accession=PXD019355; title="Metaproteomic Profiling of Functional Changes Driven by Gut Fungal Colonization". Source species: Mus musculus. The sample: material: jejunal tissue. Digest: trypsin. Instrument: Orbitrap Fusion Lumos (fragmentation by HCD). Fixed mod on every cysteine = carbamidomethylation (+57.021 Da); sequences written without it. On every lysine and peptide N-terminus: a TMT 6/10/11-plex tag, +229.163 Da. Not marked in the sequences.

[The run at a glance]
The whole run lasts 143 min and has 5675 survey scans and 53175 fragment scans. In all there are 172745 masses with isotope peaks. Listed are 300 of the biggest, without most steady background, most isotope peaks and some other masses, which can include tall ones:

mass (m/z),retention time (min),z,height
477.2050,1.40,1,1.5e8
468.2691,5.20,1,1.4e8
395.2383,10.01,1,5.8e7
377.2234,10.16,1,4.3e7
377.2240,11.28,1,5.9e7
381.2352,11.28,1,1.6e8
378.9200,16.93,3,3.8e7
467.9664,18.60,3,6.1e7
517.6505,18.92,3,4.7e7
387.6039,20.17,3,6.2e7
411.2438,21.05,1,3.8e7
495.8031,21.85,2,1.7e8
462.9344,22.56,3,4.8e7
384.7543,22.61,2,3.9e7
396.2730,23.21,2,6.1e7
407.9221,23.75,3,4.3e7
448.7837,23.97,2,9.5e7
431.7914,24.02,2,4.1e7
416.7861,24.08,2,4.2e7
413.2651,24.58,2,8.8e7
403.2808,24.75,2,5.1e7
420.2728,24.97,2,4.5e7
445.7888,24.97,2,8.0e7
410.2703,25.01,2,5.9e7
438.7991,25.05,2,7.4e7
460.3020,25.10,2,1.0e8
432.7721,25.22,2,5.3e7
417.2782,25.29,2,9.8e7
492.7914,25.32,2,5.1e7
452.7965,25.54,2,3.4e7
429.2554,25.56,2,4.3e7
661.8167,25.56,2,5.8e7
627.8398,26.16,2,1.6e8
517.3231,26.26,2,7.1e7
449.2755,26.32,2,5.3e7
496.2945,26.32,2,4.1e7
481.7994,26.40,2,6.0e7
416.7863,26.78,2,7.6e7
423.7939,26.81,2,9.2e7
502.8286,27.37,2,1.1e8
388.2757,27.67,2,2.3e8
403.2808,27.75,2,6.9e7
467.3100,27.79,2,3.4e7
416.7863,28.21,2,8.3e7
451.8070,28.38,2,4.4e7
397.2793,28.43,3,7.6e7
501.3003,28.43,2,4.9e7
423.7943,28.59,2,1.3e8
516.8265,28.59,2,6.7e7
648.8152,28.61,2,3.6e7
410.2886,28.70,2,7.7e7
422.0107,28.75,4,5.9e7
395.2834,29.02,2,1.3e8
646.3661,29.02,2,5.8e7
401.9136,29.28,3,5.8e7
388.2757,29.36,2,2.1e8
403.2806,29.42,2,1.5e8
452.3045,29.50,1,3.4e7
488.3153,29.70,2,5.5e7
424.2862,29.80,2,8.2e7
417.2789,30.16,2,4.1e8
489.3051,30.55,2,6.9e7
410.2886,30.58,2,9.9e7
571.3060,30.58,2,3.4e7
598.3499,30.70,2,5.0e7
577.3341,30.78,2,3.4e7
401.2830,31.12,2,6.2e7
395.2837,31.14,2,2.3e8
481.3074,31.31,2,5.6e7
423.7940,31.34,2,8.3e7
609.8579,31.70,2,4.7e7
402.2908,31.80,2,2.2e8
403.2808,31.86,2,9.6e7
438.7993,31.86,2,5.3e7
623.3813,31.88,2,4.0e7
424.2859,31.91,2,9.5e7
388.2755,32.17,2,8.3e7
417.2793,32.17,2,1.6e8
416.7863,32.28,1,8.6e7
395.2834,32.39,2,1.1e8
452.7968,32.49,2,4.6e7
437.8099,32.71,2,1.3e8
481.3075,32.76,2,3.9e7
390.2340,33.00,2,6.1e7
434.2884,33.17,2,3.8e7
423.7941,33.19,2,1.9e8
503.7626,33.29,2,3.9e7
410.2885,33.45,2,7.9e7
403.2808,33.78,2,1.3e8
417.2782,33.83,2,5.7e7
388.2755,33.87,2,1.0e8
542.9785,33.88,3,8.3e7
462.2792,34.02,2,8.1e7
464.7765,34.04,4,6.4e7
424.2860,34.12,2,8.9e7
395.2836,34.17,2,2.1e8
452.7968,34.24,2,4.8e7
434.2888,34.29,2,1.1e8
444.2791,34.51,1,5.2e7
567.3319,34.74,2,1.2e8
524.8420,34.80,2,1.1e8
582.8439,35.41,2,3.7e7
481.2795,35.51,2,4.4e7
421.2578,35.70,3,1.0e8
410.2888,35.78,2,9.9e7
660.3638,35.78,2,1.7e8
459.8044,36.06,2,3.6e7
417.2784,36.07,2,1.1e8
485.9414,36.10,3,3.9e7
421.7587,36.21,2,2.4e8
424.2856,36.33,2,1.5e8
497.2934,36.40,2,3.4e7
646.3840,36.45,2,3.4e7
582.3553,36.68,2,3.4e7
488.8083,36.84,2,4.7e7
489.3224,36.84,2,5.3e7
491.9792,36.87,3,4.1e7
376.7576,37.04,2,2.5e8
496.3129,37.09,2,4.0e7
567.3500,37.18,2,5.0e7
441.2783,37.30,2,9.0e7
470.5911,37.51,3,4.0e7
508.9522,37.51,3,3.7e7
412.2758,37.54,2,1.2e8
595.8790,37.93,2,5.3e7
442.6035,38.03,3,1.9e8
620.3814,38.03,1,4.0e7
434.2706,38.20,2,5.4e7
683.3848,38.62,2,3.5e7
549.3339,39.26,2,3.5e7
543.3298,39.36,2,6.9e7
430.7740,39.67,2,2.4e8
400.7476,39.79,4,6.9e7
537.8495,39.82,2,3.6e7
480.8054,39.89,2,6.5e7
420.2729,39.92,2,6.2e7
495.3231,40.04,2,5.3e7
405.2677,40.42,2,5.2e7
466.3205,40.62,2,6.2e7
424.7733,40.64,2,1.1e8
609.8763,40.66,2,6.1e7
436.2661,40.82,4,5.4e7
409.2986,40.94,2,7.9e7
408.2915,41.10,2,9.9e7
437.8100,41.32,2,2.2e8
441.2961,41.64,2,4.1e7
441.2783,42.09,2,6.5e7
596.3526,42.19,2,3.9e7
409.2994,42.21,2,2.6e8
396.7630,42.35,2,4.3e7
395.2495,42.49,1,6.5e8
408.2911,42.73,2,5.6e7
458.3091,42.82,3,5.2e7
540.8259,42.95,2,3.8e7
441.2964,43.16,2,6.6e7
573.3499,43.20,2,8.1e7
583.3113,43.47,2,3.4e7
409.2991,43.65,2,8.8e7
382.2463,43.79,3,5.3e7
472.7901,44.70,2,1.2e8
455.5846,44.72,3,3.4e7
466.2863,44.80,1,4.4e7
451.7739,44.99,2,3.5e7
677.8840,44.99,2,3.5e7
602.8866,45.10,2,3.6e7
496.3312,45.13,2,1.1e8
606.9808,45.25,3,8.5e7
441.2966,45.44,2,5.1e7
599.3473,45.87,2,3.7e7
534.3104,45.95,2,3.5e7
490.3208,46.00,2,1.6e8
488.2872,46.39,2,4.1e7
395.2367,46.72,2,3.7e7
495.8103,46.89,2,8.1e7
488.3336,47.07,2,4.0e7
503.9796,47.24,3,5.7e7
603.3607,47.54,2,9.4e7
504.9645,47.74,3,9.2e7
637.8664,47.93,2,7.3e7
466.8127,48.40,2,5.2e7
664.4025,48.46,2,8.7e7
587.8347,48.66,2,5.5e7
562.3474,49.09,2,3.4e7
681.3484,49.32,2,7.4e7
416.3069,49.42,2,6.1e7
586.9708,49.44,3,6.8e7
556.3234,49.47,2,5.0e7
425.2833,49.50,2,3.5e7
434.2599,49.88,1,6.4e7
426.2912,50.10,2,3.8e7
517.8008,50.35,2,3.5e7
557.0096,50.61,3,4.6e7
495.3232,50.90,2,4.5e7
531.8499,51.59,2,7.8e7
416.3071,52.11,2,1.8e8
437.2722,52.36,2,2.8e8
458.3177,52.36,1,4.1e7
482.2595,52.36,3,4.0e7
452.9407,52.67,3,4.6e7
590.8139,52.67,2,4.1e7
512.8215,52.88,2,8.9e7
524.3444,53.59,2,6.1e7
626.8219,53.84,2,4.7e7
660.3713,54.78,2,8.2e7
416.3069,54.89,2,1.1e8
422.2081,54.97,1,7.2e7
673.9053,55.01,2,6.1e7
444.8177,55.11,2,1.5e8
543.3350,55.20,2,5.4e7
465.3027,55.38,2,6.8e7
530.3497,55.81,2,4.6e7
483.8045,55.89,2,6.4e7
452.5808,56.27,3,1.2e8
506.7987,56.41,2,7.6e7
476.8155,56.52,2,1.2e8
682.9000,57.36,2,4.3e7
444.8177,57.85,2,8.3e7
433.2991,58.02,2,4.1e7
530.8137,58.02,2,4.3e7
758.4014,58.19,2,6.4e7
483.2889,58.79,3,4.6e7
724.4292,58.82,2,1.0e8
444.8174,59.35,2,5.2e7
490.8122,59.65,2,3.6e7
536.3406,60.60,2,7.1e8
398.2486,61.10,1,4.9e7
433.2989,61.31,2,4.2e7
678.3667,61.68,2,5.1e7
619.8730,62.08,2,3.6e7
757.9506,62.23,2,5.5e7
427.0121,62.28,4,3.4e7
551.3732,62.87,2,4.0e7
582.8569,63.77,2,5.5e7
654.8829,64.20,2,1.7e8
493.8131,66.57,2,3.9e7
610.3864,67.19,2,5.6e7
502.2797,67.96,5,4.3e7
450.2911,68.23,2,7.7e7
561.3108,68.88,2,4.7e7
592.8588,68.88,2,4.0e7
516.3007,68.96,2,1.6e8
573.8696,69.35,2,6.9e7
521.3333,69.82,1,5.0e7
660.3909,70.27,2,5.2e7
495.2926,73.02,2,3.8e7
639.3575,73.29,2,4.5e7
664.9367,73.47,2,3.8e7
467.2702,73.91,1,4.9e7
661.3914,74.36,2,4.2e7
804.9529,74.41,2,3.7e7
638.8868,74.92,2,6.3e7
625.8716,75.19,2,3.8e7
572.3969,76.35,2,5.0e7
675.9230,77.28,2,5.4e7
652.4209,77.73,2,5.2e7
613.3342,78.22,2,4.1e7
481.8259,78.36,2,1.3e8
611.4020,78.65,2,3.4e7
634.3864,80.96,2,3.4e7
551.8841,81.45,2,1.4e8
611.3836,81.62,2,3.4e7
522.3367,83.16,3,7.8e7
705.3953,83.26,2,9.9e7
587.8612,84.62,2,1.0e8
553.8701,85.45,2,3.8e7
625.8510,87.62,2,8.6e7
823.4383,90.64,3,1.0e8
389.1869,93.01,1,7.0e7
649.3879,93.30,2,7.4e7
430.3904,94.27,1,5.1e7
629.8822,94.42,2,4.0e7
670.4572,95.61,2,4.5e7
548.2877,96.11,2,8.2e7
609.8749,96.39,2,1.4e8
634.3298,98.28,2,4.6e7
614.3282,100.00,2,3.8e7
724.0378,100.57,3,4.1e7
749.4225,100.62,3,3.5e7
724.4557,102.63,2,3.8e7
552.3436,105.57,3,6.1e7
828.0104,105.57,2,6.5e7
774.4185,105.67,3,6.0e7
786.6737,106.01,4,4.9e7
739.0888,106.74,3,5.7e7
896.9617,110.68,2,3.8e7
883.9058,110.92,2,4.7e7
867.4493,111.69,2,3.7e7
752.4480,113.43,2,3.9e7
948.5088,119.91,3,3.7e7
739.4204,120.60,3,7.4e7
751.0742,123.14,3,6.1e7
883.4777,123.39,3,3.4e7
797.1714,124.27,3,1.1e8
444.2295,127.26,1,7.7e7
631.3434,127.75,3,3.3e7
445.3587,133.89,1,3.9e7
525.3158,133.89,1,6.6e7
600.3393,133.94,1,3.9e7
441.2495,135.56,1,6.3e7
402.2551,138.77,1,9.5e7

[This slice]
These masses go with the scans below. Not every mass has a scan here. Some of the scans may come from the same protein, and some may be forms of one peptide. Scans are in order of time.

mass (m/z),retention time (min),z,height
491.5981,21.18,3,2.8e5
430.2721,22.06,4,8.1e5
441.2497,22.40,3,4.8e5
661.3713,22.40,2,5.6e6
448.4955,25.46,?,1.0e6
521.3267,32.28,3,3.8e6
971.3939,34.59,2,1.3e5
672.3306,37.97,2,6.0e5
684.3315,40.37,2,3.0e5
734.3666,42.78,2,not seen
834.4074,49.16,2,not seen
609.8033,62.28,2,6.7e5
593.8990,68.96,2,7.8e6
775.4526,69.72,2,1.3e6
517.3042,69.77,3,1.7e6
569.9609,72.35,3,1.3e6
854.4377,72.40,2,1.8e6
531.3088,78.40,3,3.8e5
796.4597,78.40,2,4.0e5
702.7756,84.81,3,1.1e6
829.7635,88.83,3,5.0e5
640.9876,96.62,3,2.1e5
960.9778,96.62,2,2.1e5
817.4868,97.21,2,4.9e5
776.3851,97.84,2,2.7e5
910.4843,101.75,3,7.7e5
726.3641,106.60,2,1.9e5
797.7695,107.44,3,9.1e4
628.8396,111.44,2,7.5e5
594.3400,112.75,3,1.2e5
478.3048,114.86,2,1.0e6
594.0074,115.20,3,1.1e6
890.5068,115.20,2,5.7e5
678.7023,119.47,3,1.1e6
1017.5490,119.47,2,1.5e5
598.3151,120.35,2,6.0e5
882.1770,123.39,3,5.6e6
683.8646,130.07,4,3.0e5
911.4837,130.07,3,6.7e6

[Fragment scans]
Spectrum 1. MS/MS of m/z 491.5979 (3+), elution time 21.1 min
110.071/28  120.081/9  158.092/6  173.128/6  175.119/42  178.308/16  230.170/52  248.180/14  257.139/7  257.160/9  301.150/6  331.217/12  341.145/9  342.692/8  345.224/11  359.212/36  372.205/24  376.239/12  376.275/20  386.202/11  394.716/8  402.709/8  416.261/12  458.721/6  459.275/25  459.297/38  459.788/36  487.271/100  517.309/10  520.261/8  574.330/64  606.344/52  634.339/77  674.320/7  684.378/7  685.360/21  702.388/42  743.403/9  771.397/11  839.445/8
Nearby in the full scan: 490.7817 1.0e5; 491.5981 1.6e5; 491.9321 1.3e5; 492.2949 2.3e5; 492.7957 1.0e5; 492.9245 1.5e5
Fragment matches: 110.07: immonium H, 120.08: immonium F, 158.09: y1-NH3, 175.12: y1, 230.17: cleaved tag, 257.16: y2-NH3, 301.15: internal GTAA, 331.22: a1, 342.69: y7-H2O²⁺, 345.22: y3, 359.21: b1, 386.20: b4²⁺, 416.26: y4, 459.28: a2, 487.27: b2, 517.31: y5, 520.26: b7-H2O²⁺, 574.33: y6, 606.34: a3, 634.34: b3, 684.38: y7-H2O, 685.36: y7-NH3, 702.39: y7, 743.40: a4, 771.40: b4, 839.45: y8
Potential peptides: {"EQFHQGTAAVR": 0.99}
Protein: Butyrophilin-like 6 (Btnl6, A2CG22)

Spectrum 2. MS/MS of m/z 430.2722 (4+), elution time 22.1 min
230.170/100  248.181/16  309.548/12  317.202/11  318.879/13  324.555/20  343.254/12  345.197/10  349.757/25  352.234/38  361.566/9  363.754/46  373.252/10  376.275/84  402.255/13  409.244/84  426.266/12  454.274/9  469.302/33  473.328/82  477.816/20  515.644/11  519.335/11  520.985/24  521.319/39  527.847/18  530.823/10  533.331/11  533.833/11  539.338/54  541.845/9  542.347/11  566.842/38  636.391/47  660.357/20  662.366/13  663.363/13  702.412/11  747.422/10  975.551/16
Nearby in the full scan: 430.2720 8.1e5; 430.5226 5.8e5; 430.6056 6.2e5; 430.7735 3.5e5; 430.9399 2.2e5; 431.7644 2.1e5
Fragment matches: 230.17: cleaved tag, 318.88: b4³⁺, 361.57: b5³⁺, 363.75: b2-NH3²⁺, 376.28: y1, 469.30: b4-NH3²⁺, 477.82: b4²⁺, 533.33: b5-NH3²⁺, 533.83: b5-NH3²⁺ iso1, 539.34: y2, 541.85: b5²⁺, 542.35: b5²⁺ iso1, 636.39: y3, 747.42: y4-NH3, 975.55: y6
Potential peptides: {"RKPNQPYK": 0.99}
Protein: Long-chain-fatty-acid--CoA ligase 5 (Acsl5, Q8JZR0)

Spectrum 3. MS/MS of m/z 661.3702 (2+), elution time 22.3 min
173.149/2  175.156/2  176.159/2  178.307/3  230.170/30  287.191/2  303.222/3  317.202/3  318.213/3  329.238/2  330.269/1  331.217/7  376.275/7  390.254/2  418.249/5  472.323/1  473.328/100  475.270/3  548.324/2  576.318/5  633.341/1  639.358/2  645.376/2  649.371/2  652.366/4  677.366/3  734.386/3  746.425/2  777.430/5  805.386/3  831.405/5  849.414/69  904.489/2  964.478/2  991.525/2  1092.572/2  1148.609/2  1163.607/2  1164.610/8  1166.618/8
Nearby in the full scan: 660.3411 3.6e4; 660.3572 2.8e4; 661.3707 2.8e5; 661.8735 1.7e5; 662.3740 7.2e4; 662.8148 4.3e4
Fragment matches: 230.17: cleaved tag, 303.22: a1, 331.22: b1, 376.28: y1, 390.25: a2, 418.25: b2, 473.33: y2, 475.27: b3, 548.32: a4, 576.32: b4, 645.38: y4, 649.37: a5, 652.37: precursor-H2O²⁺, 677.37: b5, 734.39: b6, 746.43: y5, 831.41: b7-H2O, 849.41: b7, 904.49: y7, 991.53: y8
Potential peptides: {"TSGTTGDPK": 0.99}
Protein: Long-chain-fatty-acid--CoA ligase 5 (Acsl5, Q8JZR0)

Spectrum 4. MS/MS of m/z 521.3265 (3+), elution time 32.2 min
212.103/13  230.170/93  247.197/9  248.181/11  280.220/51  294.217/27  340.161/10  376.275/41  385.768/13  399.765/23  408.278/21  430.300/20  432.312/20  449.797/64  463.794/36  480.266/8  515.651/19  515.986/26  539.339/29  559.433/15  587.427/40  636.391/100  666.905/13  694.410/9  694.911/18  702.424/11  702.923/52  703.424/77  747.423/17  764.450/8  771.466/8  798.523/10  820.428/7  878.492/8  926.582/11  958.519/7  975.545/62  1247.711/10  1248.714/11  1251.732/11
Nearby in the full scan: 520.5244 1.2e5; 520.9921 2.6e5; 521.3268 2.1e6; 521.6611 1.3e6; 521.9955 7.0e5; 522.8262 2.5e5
Against scan 2, this peptide measures about 156.10 Da lighter. Recurring here: that scan's y1, y2, y3 and y6. Shifted by that mass, divided by the ion's charge: scan 2's b4²⁺ to 399.77 (b3²⁺ here), b5²⁺ to 463.79 (b4²⁺ here).
Fragment matches: 212.10: internal PN, 230.17: cleaved tag, 294.22: b1²⁺, 340.16: internal PNQ, 376.28: y1, 399.77: b3²⁺, 463.79: b4²⁺, 515.65: precursor-NH3³⁺, 515.99: precursor-NH3³⁺ iso1, 539.34: y2, 559.43: a1, 587.43: b1, 636.39: y3, 747.42: y4-NH3, 764.45: y4, 798.52: b3, 878.49: y5, 926.58: b4, 958.52: y6-NH3, 975.55: y6
Potential peptides: {"KPNQPYK": 0.99}
Protein: Long-chain-fatty-acid--CoA ligase 5 (Acsl5, Q8JZR0)

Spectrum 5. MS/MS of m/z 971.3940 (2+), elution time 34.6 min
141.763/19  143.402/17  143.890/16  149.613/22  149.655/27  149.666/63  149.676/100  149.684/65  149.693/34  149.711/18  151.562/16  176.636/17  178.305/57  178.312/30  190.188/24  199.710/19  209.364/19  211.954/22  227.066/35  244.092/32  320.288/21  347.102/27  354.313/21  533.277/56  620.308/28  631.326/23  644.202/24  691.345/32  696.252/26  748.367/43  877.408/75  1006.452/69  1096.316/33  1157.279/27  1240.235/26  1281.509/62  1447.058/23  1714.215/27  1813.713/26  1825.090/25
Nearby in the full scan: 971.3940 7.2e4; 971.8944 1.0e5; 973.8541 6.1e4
Fragment matches: 244.09: y2-H2O, 347.10: internal CDA, 533.28: b3, 620.31: b4, 691.35: b5, 748.37: b6, 877.41: b7, 1006.45: b8, 1281.51: b10
Potential peptides: {"TSDSAGEECDAAEGAEN": 0.90}
Protein: 14-3-3 protein theta (Ywhaq, P68254)

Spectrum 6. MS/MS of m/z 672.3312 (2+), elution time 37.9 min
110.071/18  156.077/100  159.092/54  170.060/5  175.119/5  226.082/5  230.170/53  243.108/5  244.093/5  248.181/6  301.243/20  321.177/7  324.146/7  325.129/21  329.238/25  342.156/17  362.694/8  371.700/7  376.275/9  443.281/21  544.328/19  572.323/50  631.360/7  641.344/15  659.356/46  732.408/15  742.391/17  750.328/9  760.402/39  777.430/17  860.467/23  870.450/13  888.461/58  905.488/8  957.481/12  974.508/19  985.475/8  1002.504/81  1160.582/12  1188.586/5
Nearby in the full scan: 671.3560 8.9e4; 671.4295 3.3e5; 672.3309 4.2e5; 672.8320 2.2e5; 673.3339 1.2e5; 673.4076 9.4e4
Fragment matches: 110.07: immonium H, 156.08: y1, 159.09: immonium W, 226.08: internal NE-H2O, 230.17: cleaved tag, 243.11: internal QN, 244.09: internal NE, 301.24: a1, 324.15: y2-H2O, 329.24: b1, 342.16: y2, 443.28: b2, 544.33: a3, 572.32: b3, 631.36: a4, 641.34: b4-H2O, 659.36: b4, 732.41: a5, 742.39: b5-H2O, 760.40: b5, 860.47: a6, 870.45: b6-H2O, 888.46: b6, 974.51: a7, 985.48: b7-NH3, 1002.50: b7, 1160.58: a8, 1188.59: b8
Potential peptides: {"VNESTQNWH": 0.99}
Protein: Calponin-1 (Cnn1, Q08091)

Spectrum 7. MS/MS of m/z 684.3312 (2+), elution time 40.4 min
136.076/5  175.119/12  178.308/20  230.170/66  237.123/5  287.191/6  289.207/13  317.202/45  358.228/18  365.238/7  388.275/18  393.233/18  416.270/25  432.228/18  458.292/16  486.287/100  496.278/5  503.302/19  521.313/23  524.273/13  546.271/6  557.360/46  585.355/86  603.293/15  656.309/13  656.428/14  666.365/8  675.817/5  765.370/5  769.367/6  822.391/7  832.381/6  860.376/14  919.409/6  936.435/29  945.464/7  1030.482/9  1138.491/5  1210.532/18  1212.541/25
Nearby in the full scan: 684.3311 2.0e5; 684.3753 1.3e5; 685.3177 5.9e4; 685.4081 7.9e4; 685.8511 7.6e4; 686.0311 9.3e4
Fragment matches: 136.08: immonium Y, 175.12: y1, 230.17: cleaved tag, 289.21: a1, 317.20: b1, 432.23: b2, 546.27: b3, 603.29: b4, 675.82: precursor-NH3²⁺, 765.37: y6, 822.39: y7, 832.38: a6, 860.38: b6, 919.41: y8-NH3, 936.44: y8, 1030.48: b8
Potential peptides: {"SDNGPCLGYR": 0.99}
Protein: Long-chain-fatty-acid--CoA ligase 5 (Acsl5, Q8JZR0)

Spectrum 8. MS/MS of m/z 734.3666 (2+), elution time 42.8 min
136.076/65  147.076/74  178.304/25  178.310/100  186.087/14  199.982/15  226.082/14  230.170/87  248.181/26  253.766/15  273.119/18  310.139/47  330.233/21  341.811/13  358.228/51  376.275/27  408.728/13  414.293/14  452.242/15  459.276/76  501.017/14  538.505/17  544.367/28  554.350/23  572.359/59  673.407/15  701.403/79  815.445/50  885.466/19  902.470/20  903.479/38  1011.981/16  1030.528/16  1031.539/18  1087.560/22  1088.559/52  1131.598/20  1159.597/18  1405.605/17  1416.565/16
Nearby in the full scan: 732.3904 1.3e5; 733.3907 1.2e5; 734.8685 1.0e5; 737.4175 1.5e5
Fragment matches: 136.08: immonium Y, 147.08: y1, 186.09: internal QG, 230.17: cleaved tag, 273.12: internal SQG, 310.14: y2, 330.23: a1, 358.23: b1, 459.28: b2, 544.37: a3, 554.35: b3-H2O, 572.36: b3, 673.41: a4, 701.40: b4, 815.45: b5, 902.47: b6, 1030.53: b7, 1031.54: b7 iso1, 1087.56: b8
Potential peptides: {"QTIENSQGAYQ": 0.99}
Protein: 14-3-3 protein theta (Ywhaq, P68254)

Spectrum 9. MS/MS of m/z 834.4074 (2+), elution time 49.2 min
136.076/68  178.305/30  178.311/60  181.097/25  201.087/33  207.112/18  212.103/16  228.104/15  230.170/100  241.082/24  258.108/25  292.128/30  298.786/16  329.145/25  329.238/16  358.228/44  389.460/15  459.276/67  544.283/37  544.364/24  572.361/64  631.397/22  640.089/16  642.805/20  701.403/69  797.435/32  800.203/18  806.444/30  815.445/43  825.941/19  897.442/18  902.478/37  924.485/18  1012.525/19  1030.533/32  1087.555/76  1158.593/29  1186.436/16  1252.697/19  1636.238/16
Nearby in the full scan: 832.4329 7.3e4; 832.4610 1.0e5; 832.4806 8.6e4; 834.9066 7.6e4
Relative to scan 8, this peptide measures about 200.08 Da heavier. Shared peaks include scan 8's b1, b2, b3, b4, b5, b6, b7 and b8.
Fragment matches: 136.08: immonium Y, 201.09: y2-H2O, 230.17: cleaved tag, 258.11: internal QE, 292.13: internal YQ, 329.15: y3-H2O, 358.23: b1, 459.28: b2, 544.36: a3, 572.36: b3, 701.40: b4, 797.44: b5-H2O, 815.45: b5, 902.48: b6, 1012.53: b7-H2O, 1030.53: b7, 1087.56: b8, 1158.59: b9
Potential peptides: {"QTIENSQGAYQEA": 0.99}
Protein: 14-3-3 protein theta (Ywhaq, P68254)

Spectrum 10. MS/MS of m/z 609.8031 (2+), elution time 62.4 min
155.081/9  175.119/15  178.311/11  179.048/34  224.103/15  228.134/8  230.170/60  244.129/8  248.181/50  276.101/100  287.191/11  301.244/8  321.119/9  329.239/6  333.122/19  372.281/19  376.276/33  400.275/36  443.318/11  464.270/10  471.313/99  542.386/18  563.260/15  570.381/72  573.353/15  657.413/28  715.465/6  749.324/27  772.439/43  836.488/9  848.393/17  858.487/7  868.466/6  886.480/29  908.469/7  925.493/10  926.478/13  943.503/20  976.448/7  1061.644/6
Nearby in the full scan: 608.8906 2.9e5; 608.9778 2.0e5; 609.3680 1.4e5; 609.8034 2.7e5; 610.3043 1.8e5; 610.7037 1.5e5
Fragment matches: 155.08: internal GP, 179.05: y1, 230.17: cleaved tag, 276.10: y2, 287.19: b1, 333.12: y3, 372.28: a2, 400.28: b2, 443.32: a3, 471.31: b3, 542.39: a4, 570.38: b4, 657.41: b5, 772.44: b6, 858.49: a7, 868.47: b7-H2O, 886.48: b7, 925.49: b8-H2O, 926.48: b8-NH3, 943.50: b8
Potential peptides: {"GLAVSDNGPC": 0.99}
Protein: Long-chain-fatty-acid--CoA ligase 5 (Acsl5, Q8JZR0)

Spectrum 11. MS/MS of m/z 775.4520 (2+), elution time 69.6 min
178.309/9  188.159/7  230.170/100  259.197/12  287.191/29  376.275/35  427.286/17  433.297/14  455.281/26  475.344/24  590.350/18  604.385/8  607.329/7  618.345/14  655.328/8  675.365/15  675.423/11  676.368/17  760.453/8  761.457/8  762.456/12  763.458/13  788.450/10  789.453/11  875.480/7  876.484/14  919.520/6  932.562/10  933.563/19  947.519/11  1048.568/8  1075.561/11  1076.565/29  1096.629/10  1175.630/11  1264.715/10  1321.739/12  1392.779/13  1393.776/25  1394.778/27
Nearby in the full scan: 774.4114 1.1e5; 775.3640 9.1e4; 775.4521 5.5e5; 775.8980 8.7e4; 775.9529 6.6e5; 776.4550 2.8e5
Fragment matches: 230.17: cleaved tag, 259.20: a1, 287.19: b1, 376.28: y1, 427.29: a3, 455.28: b3, 475.34: y2, 590.35: a4, 604.39: y3, 618.35: b4, 675.37: b5, 675.42: y4, 760.45: a6, 762.46: y5, 788.45: b6, 875.48: b7, 932.56: y7, 1075.56: b9
Potential peptides: {"GPAYGLSAEVK": 0.99}
Protein: Calponin-1 (Cnn1, Q08091)

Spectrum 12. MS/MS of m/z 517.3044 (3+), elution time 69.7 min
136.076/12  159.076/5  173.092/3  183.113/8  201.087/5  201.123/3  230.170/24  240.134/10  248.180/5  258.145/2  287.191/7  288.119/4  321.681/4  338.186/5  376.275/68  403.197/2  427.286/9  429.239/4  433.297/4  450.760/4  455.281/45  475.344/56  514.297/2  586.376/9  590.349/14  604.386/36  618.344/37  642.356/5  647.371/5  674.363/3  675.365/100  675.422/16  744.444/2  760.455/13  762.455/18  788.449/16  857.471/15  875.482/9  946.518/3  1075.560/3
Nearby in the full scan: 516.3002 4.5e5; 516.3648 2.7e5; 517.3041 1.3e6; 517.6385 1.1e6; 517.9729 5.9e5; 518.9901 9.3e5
Same neutral mass as scan 11, at another charge and at about the same time. Recurring here: scan 11's b6, b7, b9, y1, y2, y3, y4 and y5.
Fragment matches: 136.08: immonium Y, 159.08: internal SA, 173.09: internal AE-CO, 183.11: internal LS-H2O, 201.09: internal AE, 201.12: internal LS, 230.17: cleaved tag, 240.13: internal GLS-H2O, 258.15: internal GLS, 287.19: b1, 288.12: internal SAE, 376.28: y1, 427.29: a3, 455.28: b3, 475.34: y2, 586.38: y3-H2O, 590.35: a4, 604.39: y3, 618.34: b4, 647.37: a5, 675.37: b5, 675.42: y4, 744.44: y5-H2O, 760.46: a6, 762.46: y5, 788.45: b6, 857.47: b7-H2O, 875.48: b7, 946.52: b8, 1075.56: b9
Potential peptides: {"GPAYGLSAEVK": 0.99}
Protein: Calponin-1 (Cnn1, Q08091)

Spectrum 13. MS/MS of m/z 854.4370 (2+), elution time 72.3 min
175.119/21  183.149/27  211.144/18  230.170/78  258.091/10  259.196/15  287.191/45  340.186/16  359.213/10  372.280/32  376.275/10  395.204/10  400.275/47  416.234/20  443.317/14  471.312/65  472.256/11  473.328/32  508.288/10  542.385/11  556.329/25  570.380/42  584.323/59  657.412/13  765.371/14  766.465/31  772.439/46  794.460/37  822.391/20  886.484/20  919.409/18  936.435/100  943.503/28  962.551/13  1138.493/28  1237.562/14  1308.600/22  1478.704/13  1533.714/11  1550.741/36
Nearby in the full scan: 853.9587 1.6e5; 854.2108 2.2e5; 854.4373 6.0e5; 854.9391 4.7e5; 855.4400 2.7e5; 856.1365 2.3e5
Against scan 7, this peptide measures about 340.21 Da heavier. Shared peaks include that scan's y1, y6, y7 and y8. Moved by the same mass: that scan's b1 to 657.41 (b5 here), b2 to 772.44 (b6 here), b3 to 886.48 (b7 here), b4 to 943.50 (b8 here).
Fragment matches: 175.12: y1, 230.17: cleaved tag, 258.09: internal PC, 259.20: a1, 287.19: b1, 372.28: a2, 395.20: y3, 400.28: b2, 443.32: a3, 471.31: b3, 508.29: y4, 542.39: a4, 570.38: b4, 657.41: b5, 765.37: y6, 772.44: b6, 822.39: y7, 886.48: b7, 919.41: y8-NH3, 936.44: y8, 943.50: b8, 1138.49: y10, 1237.56: y11, 1308.60: y12
Potential peptides: {"GLAVSDNGPCLGYR": 0.99}
Protein: Long-chain-fatty-acid--CoA ligase 5 (Acsl5, Q8JZR0)

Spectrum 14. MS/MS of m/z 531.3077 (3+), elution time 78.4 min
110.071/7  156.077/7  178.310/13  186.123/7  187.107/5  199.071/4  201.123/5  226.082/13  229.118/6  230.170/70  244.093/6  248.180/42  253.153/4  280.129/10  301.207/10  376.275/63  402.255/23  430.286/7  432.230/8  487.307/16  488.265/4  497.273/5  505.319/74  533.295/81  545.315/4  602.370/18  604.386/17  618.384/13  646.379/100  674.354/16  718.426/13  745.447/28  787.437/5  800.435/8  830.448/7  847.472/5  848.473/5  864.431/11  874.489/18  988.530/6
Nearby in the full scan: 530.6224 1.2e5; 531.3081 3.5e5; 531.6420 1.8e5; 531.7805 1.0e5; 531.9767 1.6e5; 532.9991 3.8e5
Fragment matches: 201.12: internal VE-CO, 226.08: internal EN-H2O, 229.12: internal VE, 230.17: cleaved tag, 244.09: internal EN, 301.21: b1, 376.28: y1, 402.26: b2, 487.31: y2-H2O, 505.32: y2, 533.30: b3, 604.39: y3, 618.38: a4, 646.38: b4, 718.43: y4, 745.45: b5, 830.45: y5-NH3, 847.47: y5, 848.47: y5 iso1, 874.49: b6, 988.53: b7
Potential peptides: {"ATMLVENVEK": 0.99}
Protein: Long-chain-fatty-acid--CoA ligase 5 (Acsl5, Q8JZR0)

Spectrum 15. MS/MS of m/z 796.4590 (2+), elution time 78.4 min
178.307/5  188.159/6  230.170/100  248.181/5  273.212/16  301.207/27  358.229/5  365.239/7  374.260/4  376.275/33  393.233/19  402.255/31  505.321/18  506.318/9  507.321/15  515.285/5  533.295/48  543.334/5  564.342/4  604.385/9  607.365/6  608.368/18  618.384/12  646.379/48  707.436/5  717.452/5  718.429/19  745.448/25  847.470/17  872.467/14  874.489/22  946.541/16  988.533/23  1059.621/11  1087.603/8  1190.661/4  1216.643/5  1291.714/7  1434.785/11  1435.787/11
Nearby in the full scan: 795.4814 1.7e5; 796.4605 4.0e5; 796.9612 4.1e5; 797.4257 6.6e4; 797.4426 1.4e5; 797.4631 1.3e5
The same neutral mass as scan 14, in a different charge state and at about the same time. Recurring here: that scan's b5, b6, b7, y1, y2, y3, y4 and y5.
Fragment matches: 230.17: cleaved tag, 273.21: a1, 301.21: b1, 374.26: a2, 376.28: y1, 402.26: b2, 505.32: y2, 515.29: b3-H2O, 533.30: b3, 604.39: y3, 618.38: a4, 646.38: b4, 717.45: a5, 718.43: y4, 745.45: b5, 847.47: y5, 874.49: b6, 946.54: y6, 988.53: b7, 1059.62: y7, 1087.60: b8, 1190.66: y8, 1216.64: b9, 1291.71: y9
Potential peptides: {"ATMLVENVEK": 0.99}
Protein: Long-chain-fatty-acid--CoA ligase 5 (Acsl5, Q8JZR0)

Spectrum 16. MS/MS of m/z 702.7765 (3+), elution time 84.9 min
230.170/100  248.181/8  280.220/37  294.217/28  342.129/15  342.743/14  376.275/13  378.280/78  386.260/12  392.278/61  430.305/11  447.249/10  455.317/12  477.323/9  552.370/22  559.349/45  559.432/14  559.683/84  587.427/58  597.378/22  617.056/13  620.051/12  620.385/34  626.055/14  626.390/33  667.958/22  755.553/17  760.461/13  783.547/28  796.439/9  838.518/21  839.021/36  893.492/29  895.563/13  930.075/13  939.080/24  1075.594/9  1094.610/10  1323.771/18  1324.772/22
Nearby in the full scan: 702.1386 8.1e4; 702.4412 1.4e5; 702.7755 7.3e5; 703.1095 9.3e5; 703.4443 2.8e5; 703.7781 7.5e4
Fragment matches: 230.17: cleaved tag, 294.22: b1²⁺, 342.13: internal PED, 342.74: b2²⁺, 392.28: b3²⁺, 552.37: internal PPK, 559.43: a1, 587.43: b1, 667.96: b6²⁺, 755.55: a3, 783.55: b3, 796.44: internal PKPED, 838.52: b9²⁺, 839.02: b9²⁺ iso1, 893.49: internal PPKPED, 1323.77: y10, 1324.77: y10 iso1
Potential peptides: {"KPVPPKPEDLSVI": 0.65, "something else": 0.35}
Protein: Long-chain-fatty-acid--CoA ligase 5 (Acsl5, Q8JZR0), if the peptide is right

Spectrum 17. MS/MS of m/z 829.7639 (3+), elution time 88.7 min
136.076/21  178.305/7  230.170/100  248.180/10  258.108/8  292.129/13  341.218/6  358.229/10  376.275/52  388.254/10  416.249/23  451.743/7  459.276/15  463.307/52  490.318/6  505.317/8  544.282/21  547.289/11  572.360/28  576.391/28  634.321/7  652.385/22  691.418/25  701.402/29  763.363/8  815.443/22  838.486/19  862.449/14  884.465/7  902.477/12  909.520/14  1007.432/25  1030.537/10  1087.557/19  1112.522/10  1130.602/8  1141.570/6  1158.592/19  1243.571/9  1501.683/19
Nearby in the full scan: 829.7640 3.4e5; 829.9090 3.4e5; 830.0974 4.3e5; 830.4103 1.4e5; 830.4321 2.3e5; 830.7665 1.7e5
Against scan 9, the neutral mass is about 819.47 Da heavier. Shared peaks include that scan's b2, b3, b4, b5, b6, b7, b8 and b9.
Fragment matches: 136.08: immonium Y, 230.17: cleaved tag, 258.11: internal QE, 292.13: internal YQ, 358.23: b1, 376.28: y1, 459.28: b2, 463.31: y2, 572.36: b3, 576.39: y3, 691.42: y4, 701.40: b4, 815.44: b5, 838.49: y5, 884.47: b6-H2O, 902.48: b6, 909.52: y6, 1030.54: b7, 1087.56: b8, 1130.60: a9, 1141.57: b9-NH3, 1158.59: b9
Potential peptides: {"QTIENSQGAYQEAFDISK": 0.99}
Protein: 14-3-3 protein theta (Ywhaq, P68254)

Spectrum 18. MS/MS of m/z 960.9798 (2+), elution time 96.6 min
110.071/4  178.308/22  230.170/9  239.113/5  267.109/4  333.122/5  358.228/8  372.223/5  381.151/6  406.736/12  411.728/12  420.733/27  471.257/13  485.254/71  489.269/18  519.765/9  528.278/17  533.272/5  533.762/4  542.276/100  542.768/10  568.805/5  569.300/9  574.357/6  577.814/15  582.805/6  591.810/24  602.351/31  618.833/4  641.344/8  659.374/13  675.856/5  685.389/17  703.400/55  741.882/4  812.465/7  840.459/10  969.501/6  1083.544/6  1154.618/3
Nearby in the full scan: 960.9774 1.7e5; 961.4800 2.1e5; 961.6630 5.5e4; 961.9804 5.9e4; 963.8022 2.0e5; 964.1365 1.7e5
Fragment matches: 110.07: immonium H, 230.17: cleaved tag, 239.11: internal TH, 267.11: internal HE, 333.12: internal SNM, 358.23: b2, 381.15: internal HEN, 471.26: b3-H2O, 489.27: b3, 533.27: b8-H2O²⁺, 533.76: b8-NH3²⁺, 542.28: b8²⁺, 574.36: a4, 582.81: b9-H2O²⁺, 591.81: b9²⁺, 602.35: b4, 641.34: b10²⁺, 675.86: b11-H2O²⁺, 685.39: b5-H2O, 703.40: b5, 741.88: b12²⁺, 812.47: a6, 840.46: b6, 969.50: b7, 1083.54: b8
Potential peptides: {"GAMLTHENVVSNMAAF": 0.99}
Protein: Long-chain-fatty-acid--CoA ligase 5 (Acsl5, Q8JZR0)

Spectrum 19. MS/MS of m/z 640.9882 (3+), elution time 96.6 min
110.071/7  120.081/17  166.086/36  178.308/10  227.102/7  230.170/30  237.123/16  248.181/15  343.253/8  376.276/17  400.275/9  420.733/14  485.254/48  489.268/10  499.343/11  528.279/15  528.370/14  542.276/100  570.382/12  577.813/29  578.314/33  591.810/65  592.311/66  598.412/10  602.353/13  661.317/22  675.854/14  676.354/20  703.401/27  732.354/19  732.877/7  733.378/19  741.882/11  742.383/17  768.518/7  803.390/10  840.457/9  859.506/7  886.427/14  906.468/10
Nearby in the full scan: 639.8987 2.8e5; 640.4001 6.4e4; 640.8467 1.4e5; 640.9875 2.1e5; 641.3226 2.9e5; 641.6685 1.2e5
Same neutral mass as scan 18, at another charge and at about the same time. Recurring here: that scan's b3, b4, b5, b6, b8²⁺, b9²⁺ and b12²⁺.
Fragment matches: 110.07: immonium H, 120.08: immonium F, 166.09: y1, 230.17: cleaved tag, 237.12: y2, 420.73: b6²⁺, 485.25: b7²⁺, 489.27: b3, 542.28: b8²⁺, 591.81: b9²⁺, 592.31: b9²⁺ iso1, 602.35: b4, 675.85: b11-H2O²⁺, 676.35: b11-NH3²⁺, 703.40: b5, 732.88: b12-H2O²⁺, 741.88: b12²⁺, 742.38: b12²⁺ iso1, 840.46: b6
Potential peptides: {"GAMLTHENVVSNMAAF": 0.99}
Protein: Long-chain-fatty-acid--CoA ligase 5 (Acsl5, Q8JZR0)

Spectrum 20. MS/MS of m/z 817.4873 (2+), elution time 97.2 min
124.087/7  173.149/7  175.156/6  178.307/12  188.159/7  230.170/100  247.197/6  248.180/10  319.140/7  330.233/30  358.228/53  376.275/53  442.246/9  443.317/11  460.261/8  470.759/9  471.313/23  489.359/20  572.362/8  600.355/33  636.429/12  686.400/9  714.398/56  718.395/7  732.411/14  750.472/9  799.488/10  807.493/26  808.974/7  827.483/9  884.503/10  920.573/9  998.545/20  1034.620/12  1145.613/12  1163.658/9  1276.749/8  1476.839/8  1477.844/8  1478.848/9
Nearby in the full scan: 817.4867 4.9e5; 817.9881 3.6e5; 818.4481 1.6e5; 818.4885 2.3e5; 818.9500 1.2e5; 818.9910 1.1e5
Fragment matches: 230.17: cleaved tag, 319.14: internal GNF, 330.23: a1, 358.23: b1, 376.28: y1, 443.32: a2, 471.31: b2, 489.36: y2, 572.36: a3, 600.36: b3, 636.43: y3, 686.40: a4, 714.40: b4, 750.47: y4, 799.49: a5, 807.49: y5, 808.97: precursor-NH3²⁺, 827.48: b5, 884.50: b6, 920.57: y6, 998.55: b7, 1034.62: y7, 1145.61: b8, 1163.66: y8, 1276.75: y9
Potential peptides: {"QLENIGNFIK": 0.99}
Protein: Calponin-1 (Cnn1, Q08091) (or a close relative)

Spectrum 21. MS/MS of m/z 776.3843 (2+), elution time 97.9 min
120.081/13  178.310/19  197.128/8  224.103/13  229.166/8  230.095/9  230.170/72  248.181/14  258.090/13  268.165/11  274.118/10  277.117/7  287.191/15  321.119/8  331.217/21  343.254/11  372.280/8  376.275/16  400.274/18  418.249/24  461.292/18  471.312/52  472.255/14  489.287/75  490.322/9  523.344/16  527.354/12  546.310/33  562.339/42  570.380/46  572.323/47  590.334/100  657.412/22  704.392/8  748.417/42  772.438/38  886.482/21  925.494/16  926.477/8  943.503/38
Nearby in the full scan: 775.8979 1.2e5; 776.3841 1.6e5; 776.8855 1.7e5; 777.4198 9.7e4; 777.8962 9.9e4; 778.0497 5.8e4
Compared with scan 13, this peptide measures about 156.11 Da lighter. Recurring here: that scan's b1, b2, b3, b4, b5, b6, b7 and b8.
Fragment matches: 230.17: cleaved tag, 287.19: b1, 372.28: a2, 400.27: b2, 471.31: b3, 570.38: b4, 657.41: b5, 772.44: b6, 886.48: b7, 925.49: b8-H2O, 926.48: b8-NH3, 943.50: b8
Potential peptides: {"GLAVSDNGPCLGY": 0.99}
Protein: Long-chain-fatty-acid--CoA ligase 5 (Acsl5, Q8JZR0)

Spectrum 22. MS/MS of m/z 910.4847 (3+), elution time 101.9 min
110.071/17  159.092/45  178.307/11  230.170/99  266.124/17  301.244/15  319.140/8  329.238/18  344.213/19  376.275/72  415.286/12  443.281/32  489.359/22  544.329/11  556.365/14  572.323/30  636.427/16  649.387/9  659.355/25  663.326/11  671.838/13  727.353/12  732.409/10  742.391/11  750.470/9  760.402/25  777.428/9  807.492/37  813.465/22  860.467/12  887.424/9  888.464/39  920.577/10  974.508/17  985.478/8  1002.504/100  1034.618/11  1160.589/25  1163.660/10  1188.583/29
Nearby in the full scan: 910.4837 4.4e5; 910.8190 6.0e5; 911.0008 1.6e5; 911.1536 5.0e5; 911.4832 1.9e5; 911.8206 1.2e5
Against scan 20, this peptide measures about 1095.47 Da heavier. Recurring here: that scan's y1, y2, y3, y4, y5, y6, y7 and y8.
Fragment matches: 110.07: immonium H, 159.09: immonium W, 230.17: cleaved tag, 266.12: internal HQ, 301.24: a1, 319.14: internal GNF, 329.24: b1, 376.28: y1, 415.29: a2, 443.28: b2, 489.36: y2, 544.33: a3, 572.32: b3, 636.43: y3, 659.36: b4, 663.33: b9²⁺, 727.35: b10²⁺, 732.41: a5, 742.39: b5-H2O, 750.47: y4, 760.40: b5, 807.49: y5, 860.47: a6, 888.46: b6, 920.58: y6, 974.51: a7, 985.48: b7-NH3, 1002.50: b7, 1034.62: y7, 1160.59: a8, 1163.66: y8, 1188.58: b8
Potential peptides: {"VNESTQNWHQLENIGNFIK": 0.99}
Protein: Calponin-1 (Cnn1, Q08091)

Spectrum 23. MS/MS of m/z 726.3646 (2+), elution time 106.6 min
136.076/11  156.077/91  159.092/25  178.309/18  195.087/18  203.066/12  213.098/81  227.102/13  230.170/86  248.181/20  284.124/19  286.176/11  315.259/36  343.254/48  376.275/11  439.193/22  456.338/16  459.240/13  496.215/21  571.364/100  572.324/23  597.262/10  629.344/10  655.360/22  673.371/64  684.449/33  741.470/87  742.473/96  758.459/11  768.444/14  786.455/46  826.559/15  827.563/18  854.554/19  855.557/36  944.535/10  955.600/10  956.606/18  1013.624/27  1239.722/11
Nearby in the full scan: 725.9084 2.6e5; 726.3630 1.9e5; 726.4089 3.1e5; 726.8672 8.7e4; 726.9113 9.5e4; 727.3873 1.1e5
Fragment matches: 159.09: immonium W, 230.17: cleaved tag, 459.24: b2, 572.32: b3, 655.36: b4-H2O, 673.37: b4, 758.46: a5, 768.44: b5-H2O, 786.46: b5
Potential peptides: {"DNLTLWTSDSA": 0.65, "something else": 0.35}
Protein: 14-3-3 protein theta (Ywhaq, P68254), if the peptide is right

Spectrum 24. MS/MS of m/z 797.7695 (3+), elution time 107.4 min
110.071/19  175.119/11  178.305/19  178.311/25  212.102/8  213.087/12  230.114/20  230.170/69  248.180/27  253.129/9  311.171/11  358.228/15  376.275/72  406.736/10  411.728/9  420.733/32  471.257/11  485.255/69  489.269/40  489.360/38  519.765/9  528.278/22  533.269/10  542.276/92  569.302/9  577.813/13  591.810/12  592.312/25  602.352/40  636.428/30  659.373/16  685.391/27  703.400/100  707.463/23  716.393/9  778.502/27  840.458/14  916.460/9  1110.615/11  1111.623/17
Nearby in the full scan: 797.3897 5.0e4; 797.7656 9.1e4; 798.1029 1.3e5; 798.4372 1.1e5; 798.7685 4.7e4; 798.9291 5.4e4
Against scan 18, the neutral mass is about 470.34 Da heavier. Recurring here: scan 18's b2, b3, b4, b5, b6, b8²⁺ and b9²⁺.
Fragment matches: 110.07: immonium H, 230.17: cleaved tag, 358.23: b2, 376.28: y1, 411.73: b6-H2O²⁺, 420.73: b6²⁺, 471.26: b3-H2O, 485.26: b7²⁺, 489.27: b3, 489.36: y2, 533.27: b8-H2O²⁺, 542.28: b8²⁺, 591.81: b9²⁺, 602.35: b4, 636.43: y3, 685.39: b5-H2O, 703.40: b5, 707.46: y4, 778.50: y5, 840.46: b6, 1110.62: y8
Potential peptides: {"GAMLTHENVVSNMAAFLK": 0.99}
Protein: Long-chain-fatty-acid--CoA ligase 5 (Acsl5, Q8JZR0)

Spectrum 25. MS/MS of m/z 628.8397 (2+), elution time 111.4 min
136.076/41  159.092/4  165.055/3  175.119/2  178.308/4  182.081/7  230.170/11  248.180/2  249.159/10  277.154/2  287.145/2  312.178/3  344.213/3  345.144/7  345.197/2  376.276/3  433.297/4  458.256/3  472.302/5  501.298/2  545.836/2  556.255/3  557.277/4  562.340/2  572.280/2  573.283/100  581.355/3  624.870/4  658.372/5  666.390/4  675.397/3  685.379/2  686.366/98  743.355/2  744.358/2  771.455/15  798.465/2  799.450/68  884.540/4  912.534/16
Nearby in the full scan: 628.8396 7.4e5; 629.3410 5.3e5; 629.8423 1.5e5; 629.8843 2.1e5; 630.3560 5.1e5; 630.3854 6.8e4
Fragment matches: 136.08: immonium Y, 182.08: y1, 230.17: cleaved tag, 249.16: internal LY-CO, 277.15: internal LY, 344.21: b1, 345.14: y2, 458.26: b2, 556.26: b3-NH3, 573.28: b3, 658.37: a4, 686.37: b4, 771.46: a5, 799.45: b5, 884.54: a6, 912.53: b6
Potential peptides: {"NNDLILYY": 0.99}
Protein: Long-chain-fatty-acid--CoA ligase 5 (Acsl5, Q8JZR0)

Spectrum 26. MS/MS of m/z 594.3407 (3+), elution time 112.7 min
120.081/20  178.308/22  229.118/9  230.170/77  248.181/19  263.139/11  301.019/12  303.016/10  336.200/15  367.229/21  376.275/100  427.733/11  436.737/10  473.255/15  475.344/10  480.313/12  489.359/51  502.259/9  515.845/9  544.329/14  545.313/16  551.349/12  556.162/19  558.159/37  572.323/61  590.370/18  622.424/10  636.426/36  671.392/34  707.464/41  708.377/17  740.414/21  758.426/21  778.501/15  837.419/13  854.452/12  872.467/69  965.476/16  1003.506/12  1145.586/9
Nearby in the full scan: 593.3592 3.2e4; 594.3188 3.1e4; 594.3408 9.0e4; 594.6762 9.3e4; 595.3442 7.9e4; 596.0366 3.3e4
Compared with scan 24, the neutral mass is about 610.29 Da lighter. The peaks in common include that scan's y1, y2, y3, y4 and y5.
Fragment matches: 120.08: immonium F, 230.17: cleaved tag, 376.28: y1, 473.26: b2, 489.36: y2, 544.33: a3, 572.32: b3, 636.43: y3, 671.39: b4, 707.46: y4, 740.41: b5-H2O, 758.43: b5, 778.50: y5, 854.45: b6-H2O, 872.47: b6, 1003.51: b7, 1145.59: b9
Potential peptides: {"ENVVSNMAAFLK": 0.99}
Protein: Long-chain-fatty-acid--CoA ligase 5 (Acsl5, Q8JZR0)

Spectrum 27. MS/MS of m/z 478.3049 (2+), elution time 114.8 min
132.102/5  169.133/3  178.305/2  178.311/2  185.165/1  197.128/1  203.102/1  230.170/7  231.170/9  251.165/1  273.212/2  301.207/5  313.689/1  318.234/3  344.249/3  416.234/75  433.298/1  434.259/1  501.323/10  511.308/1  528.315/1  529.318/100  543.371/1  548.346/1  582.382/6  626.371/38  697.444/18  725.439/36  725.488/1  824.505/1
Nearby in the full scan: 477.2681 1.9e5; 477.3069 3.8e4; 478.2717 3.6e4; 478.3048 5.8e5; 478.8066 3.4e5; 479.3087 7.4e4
Fragment matches: 132.10: y1, 169.13: internal PV-CO, 197.13: internal PV, 230.17: cleaved tag, 231.17: y2, 273.21: a1, 301.21: b1, 416.23: b2, 501.32: a3, 511.31: b3-H2O, 529.32: b3, 626.37: b4, 697.44: a5, 725.44: b5, 824.51: b6
Potential peptides: {"ADIPVVI": 0.99}
Protein: Long-chain-fatty-acid--CoA ligase 5 (Acsl5, Q8JZR0)

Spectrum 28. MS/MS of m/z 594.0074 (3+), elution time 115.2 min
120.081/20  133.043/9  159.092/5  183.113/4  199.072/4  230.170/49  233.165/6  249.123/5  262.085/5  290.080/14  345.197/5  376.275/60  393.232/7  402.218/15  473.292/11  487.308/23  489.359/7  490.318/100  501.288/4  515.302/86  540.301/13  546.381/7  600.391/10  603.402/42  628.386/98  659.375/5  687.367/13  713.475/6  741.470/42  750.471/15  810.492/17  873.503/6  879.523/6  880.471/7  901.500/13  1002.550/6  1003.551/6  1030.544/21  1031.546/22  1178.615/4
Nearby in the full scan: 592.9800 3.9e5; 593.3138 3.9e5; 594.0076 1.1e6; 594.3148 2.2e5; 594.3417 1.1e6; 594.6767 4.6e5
Fragment matches: 120.08: immonium F, 133.04: immonium C(cam), 230.17: cleaved tag, 262.09: internal CE-CO, 290.08: internal CE, 345.20: b1, 376.28: y1, 402.22: b2, 473.29: y2-NH3, 487.31: a3, 490.32: y2, 515.30: b3, 600.39: a4, 603.40: y3, 628.39: b4, 713.48: a5, 741.47: b5, 750.47: y4, 873.50: a6, 901.50: b6, 1002.55: a7, 1003.55: a7 iso1, 1030.54: b7, 1031.55: b7 iso1
Potential peptides: {"DGIILCEFINK": 0.99}
Protein: Calponin-1 (Cnn1, Q08091)

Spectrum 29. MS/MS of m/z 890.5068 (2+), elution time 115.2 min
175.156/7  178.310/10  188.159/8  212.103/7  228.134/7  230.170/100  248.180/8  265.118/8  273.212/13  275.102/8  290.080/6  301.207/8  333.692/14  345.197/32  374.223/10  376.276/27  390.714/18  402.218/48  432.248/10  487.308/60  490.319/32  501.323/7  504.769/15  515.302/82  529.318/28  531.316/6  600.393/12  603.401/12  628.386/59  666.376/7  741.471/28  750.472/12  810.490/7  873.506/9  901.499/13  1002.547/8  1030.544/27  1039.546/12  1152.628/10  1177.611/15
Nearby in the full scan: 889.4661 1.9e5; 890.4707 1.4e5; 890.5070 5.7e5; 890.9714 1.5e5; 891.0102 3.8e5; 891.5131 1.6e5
Same neutral mass as scan 28, at another charge and at about the same time. The peaks in common include that scan's b4, b5, b6, b7, y1, y2, y3 and y4.
Fragment matches: 228.13: internal IN, 230.17: cleaved tag, 290.08: internal CE, 345.20: b1, 374.22: a2, 376.28: y1, 402.22: b2, 487.31: a3, 490.32: y2, 515.30: b3, 600.39: a4, 603.40: y3, 628.39: b4, 741.47: b5, 750.47: y4, 873.51: a6, 901.50: b6, 1002.55: a7, 1030.54: b7, 1039.55: y6, 1152.63: y7, 1177.61: b8
Potential peptides: {"DGIILCEFINK": 0.99}
Protein: Calponin-1 (Cnn1, Q08091)

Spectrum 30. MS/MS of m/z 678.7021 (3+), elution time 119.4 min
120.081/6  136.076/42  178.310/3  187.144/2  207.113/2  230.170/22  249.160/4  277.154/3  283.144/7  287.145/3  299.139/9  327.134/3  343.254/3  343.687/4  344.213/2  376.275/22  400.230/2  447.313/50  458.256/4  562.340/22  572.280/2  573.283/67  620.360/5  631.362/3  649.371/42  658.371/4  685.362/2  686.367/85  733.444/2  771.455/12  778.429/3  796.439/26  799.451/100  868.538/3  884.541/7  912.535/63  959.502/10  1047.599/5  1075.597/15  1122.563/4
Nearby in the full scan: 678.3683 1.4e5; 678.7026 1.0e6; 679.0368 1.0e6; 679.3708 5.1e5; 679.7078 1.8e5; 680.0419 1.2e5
Against scan 25, the neutral mass is about 777.42 Da heavier. Recurring here: that scan's b1, b2, b3, b4, b5 and b6. Shifted by that mass: that scan's y1 to 959.50 (y6 here), y2 to 1122.56 (y7 here).
Fragment matches: 120.08: immonium F, 136.08: immonium Y, 230.17: cleaved tag, 249.16: internal LY-CO, 277.15: internal LY, 299.14: internal YY-CO, 327.13: internal YY, 344.21: b1, 376.28: y1, 447.31: y2, 458.26: b2, 562.34: y3, 573.28: b3, 631.36: y4-H2O, 649.37: y4, 658.37: a4, 686.37: b4, 771.46: a5, 778.43: y5-H2O, 796.44: y5, 799.45: b5, 884.54: a6, 912.54: b6, 959.50: y6, 1047.60: a7, 1075.60: b7, 1122.56: y7
Potential peptides: {"NNDLILYYFSDAK": 0.99}
Protein: Long-chain-fatty-acid--CoA ligase 5 (Acsl5, Q8JZR0)

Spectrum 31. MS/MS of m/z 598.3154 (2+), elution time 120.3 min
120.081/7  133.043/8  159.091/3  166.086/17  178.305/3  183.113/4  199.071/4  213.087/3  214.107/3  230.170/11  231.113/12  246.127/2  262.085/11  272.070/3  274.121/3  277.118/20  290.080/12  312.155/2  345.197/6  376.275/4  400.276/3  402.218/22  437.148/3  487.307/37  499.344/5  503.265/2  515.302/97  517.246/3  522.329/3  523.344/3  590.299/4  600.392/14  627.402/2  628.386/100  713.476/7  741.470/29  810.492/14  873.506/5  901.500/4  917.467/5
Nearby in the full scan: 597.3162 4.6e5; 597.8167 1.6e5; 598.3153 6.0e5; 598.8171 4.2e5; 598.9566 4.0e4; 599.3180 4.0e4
Against scan 29, this peptide measures about 584.38 Da lighter. Shared peaks include scan 29's b1, b2, b3, b4, b5 and b6. Moved by the same mass: scan 29's y4 to 166.09 (y1 here).
Fragment matches: 120.08: immonium F, 133.04: immonium C(cam), 166.09: y1, 230.17: cleaved tag, 246.13: internal LC-CO, 262.09: internal CE-CO, 272.07: internal CE-H2O, 274.12: internal LC, 277.12: y2-H2O, 290.08: internal CE, 345.20: b1, 402.22: b2, 437.15: y3-H2O, 487.31: a3, 515.30: b3, 600.39: a4, 628.39: b4, 713.48: a5, 741.47: b5, 873.51: a6, 901.50: b6
Potential peptides: {"DGIILCEF": 0.99}
Protein: Calponin-1 (Cnn1, Q08091)

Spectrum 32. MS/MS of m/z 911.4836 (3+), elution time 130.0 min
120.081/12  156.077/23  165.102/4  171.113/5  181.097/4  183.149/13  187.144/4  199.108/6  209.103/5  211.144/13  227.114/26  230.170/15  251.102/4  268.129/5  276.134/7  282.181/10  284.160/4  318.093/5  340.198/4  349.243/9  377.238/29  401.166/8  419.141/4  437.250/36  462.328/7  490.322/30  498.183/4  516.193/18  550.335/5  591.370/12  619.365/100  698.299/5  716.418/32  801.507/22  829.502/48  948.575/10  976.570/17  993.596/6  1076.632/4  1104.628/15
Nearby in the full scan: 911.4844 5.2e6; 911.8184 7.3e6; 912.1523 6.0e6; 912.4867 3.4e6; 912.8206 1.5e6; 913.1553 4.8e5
Fragment matches: 120.08: immonium F, 156.08: y1, 171.11: internal PT-CO, 181.10: internal PT-H2O, 183.15: internal PI-CO, 199.11: internal PT, 209.10: y2-H2O, 211.14: internal PI, 227.11: y2, 230.17: cleaved tag, 251.10: internal SY, 276.13: internal FQ, 282.18: internal PLA, 318.09: internal SDD, 340.20: y3, 349.24: a1, 377.24: b1, 401.17: internal PTSD, 419.14: internal TSDD, 437.25: y4, 462.33: a2, 490.32: b2, 516.19: internal PTSDD, 550.34: y5, 591.37: a3, 619.37: b3, 716.42: b4, 801.51: a5, 829.50: b5, 948.58: a6, 976.57: b6, 1076.63: a7, 1104.63: b7
Potential peptides: {"FLEPIFQPTSDDVTISYLPLAH": 0.99}
Protein: Long-chain-fatty-acid--CoA ligase 5 (Acsl5, Q8JZR0)

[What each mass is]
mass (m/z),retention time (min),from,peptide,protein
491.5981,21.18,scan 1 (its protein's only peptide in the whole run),EQFHQGTAAVR,Btnl6 (rests on one peptide)
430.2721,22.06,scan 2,RKPNQPYK,Acsl5
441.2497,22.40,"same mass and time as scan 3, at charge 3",TSGTTGDPK,Acsl5
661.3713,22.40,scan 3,TSGTTGDPK,Acsl5
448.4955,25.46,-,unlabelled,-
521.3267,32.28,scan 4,KPNQPYK,Acsl5
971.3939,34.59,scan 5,TSDSAGEECDAAEGAEN,Ywhaq
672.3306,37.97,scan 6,VNESTQNWH,Cnn1
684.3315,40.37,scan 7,SDNGPCLGYR,Acsl5
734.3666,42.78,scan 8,QTIENSQGAYQ,Ywhaq
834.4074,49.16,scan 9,QTIENSQGAYQEA,Ywhaq
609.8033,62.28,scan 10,GLAVSDNGPC,Acsl5
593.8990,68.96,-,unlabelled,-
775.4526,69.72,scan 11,GPAYGLSAEVK,Cnn1
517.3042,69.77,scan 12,GPAYGLSAEVK,Cnn1
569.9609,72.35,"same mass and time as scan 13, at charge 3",GLAVSDNGPCLGYR,Acsl5
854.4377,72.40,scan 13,GLAVSDNGPCLGYR,Acsl5
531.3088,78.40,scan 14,ATMLVENVEK,Acsl5
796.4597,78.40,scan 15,ATMLVENVEK,Acsl5
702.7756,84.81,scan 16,KPVPPKPEDLSVI (uncertain),"Acsl5, if the peptide is right"
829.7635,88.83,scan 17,QTIENSQGAYQEAFDISK,Ywhaq
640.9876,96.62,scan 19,GAMLTHENVVSNMAAF,Acsl5
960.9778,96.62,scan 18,GAMLTHENVVSNMAAF,Acsl5
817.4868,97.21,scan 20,QLENIGNFIK,Cnn1 (or a close relative)
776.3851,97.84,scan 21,GLAVSDNGPCLGY,Acsl5
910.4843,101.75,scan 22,VNESTQNWHQLENIGNFIK,Cnn1
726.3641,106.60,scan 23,DNLTLWTSDSA (uncertain),"Ywhaq, if the peptide is right"
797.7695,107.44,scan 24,GAMLTHENVVSNMAAFLK,Acsl5
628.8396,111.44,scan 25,NNDLILYY,Acsl5
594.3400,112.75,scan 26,ENVVSNMAAFLK,Acsl5
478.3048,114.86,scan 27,ADIPVVI,Acsl5
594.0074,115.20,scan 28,DGIILCEFINK,Cnn1
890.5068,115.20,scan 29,DGIILCEFINK,Cnn1
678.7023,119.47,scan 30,NNDLILYYFSDAK,Acsl5
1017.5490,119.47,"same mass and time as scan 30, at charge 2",NNDLILYYFSDAK,Acsl5
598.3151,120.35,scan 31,DGIILCEF,Cnn1
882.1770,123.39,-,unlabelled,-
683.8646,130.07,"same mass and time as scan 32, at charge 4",FLEPIFQPTSDDVTISYLPLAH,Acsl5
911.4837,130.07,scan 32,FLEPIFQPTSDDVTISYLPLAH,Acsl5

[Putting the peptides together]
- Scans 2, 3, 4, 7, 10, 13, 14, 15, 18, 19, 21, 24, 25, 26, 27, 30 and 32: 15 peptides of Long-chain-fatty-acid--CoA ligase 5 (Acsl5, Q8JZR0). These scans cover residues 63-75, 84-104, 178-184, 191-200 and 261-309 of its 683 residues. Scan 16 may belong here too.
- Scans 5, 8, 9 and 17: 4 peptides of 14-3-3 protein theta (Ywhaq, P68254). These scans cover residues 140-157 and 229-245 of its 245 residues. Scan 23 may belong here too.
- Scans 6, 11, 12, 20, 22, 28, 29 and 31: 6 peptides of Calponin-1 (Cnn1, Q08091). These scans cover residues 9-19, 56-66 and 75-93 of its 297 residues. 1 of the peptides could also come from a close relative.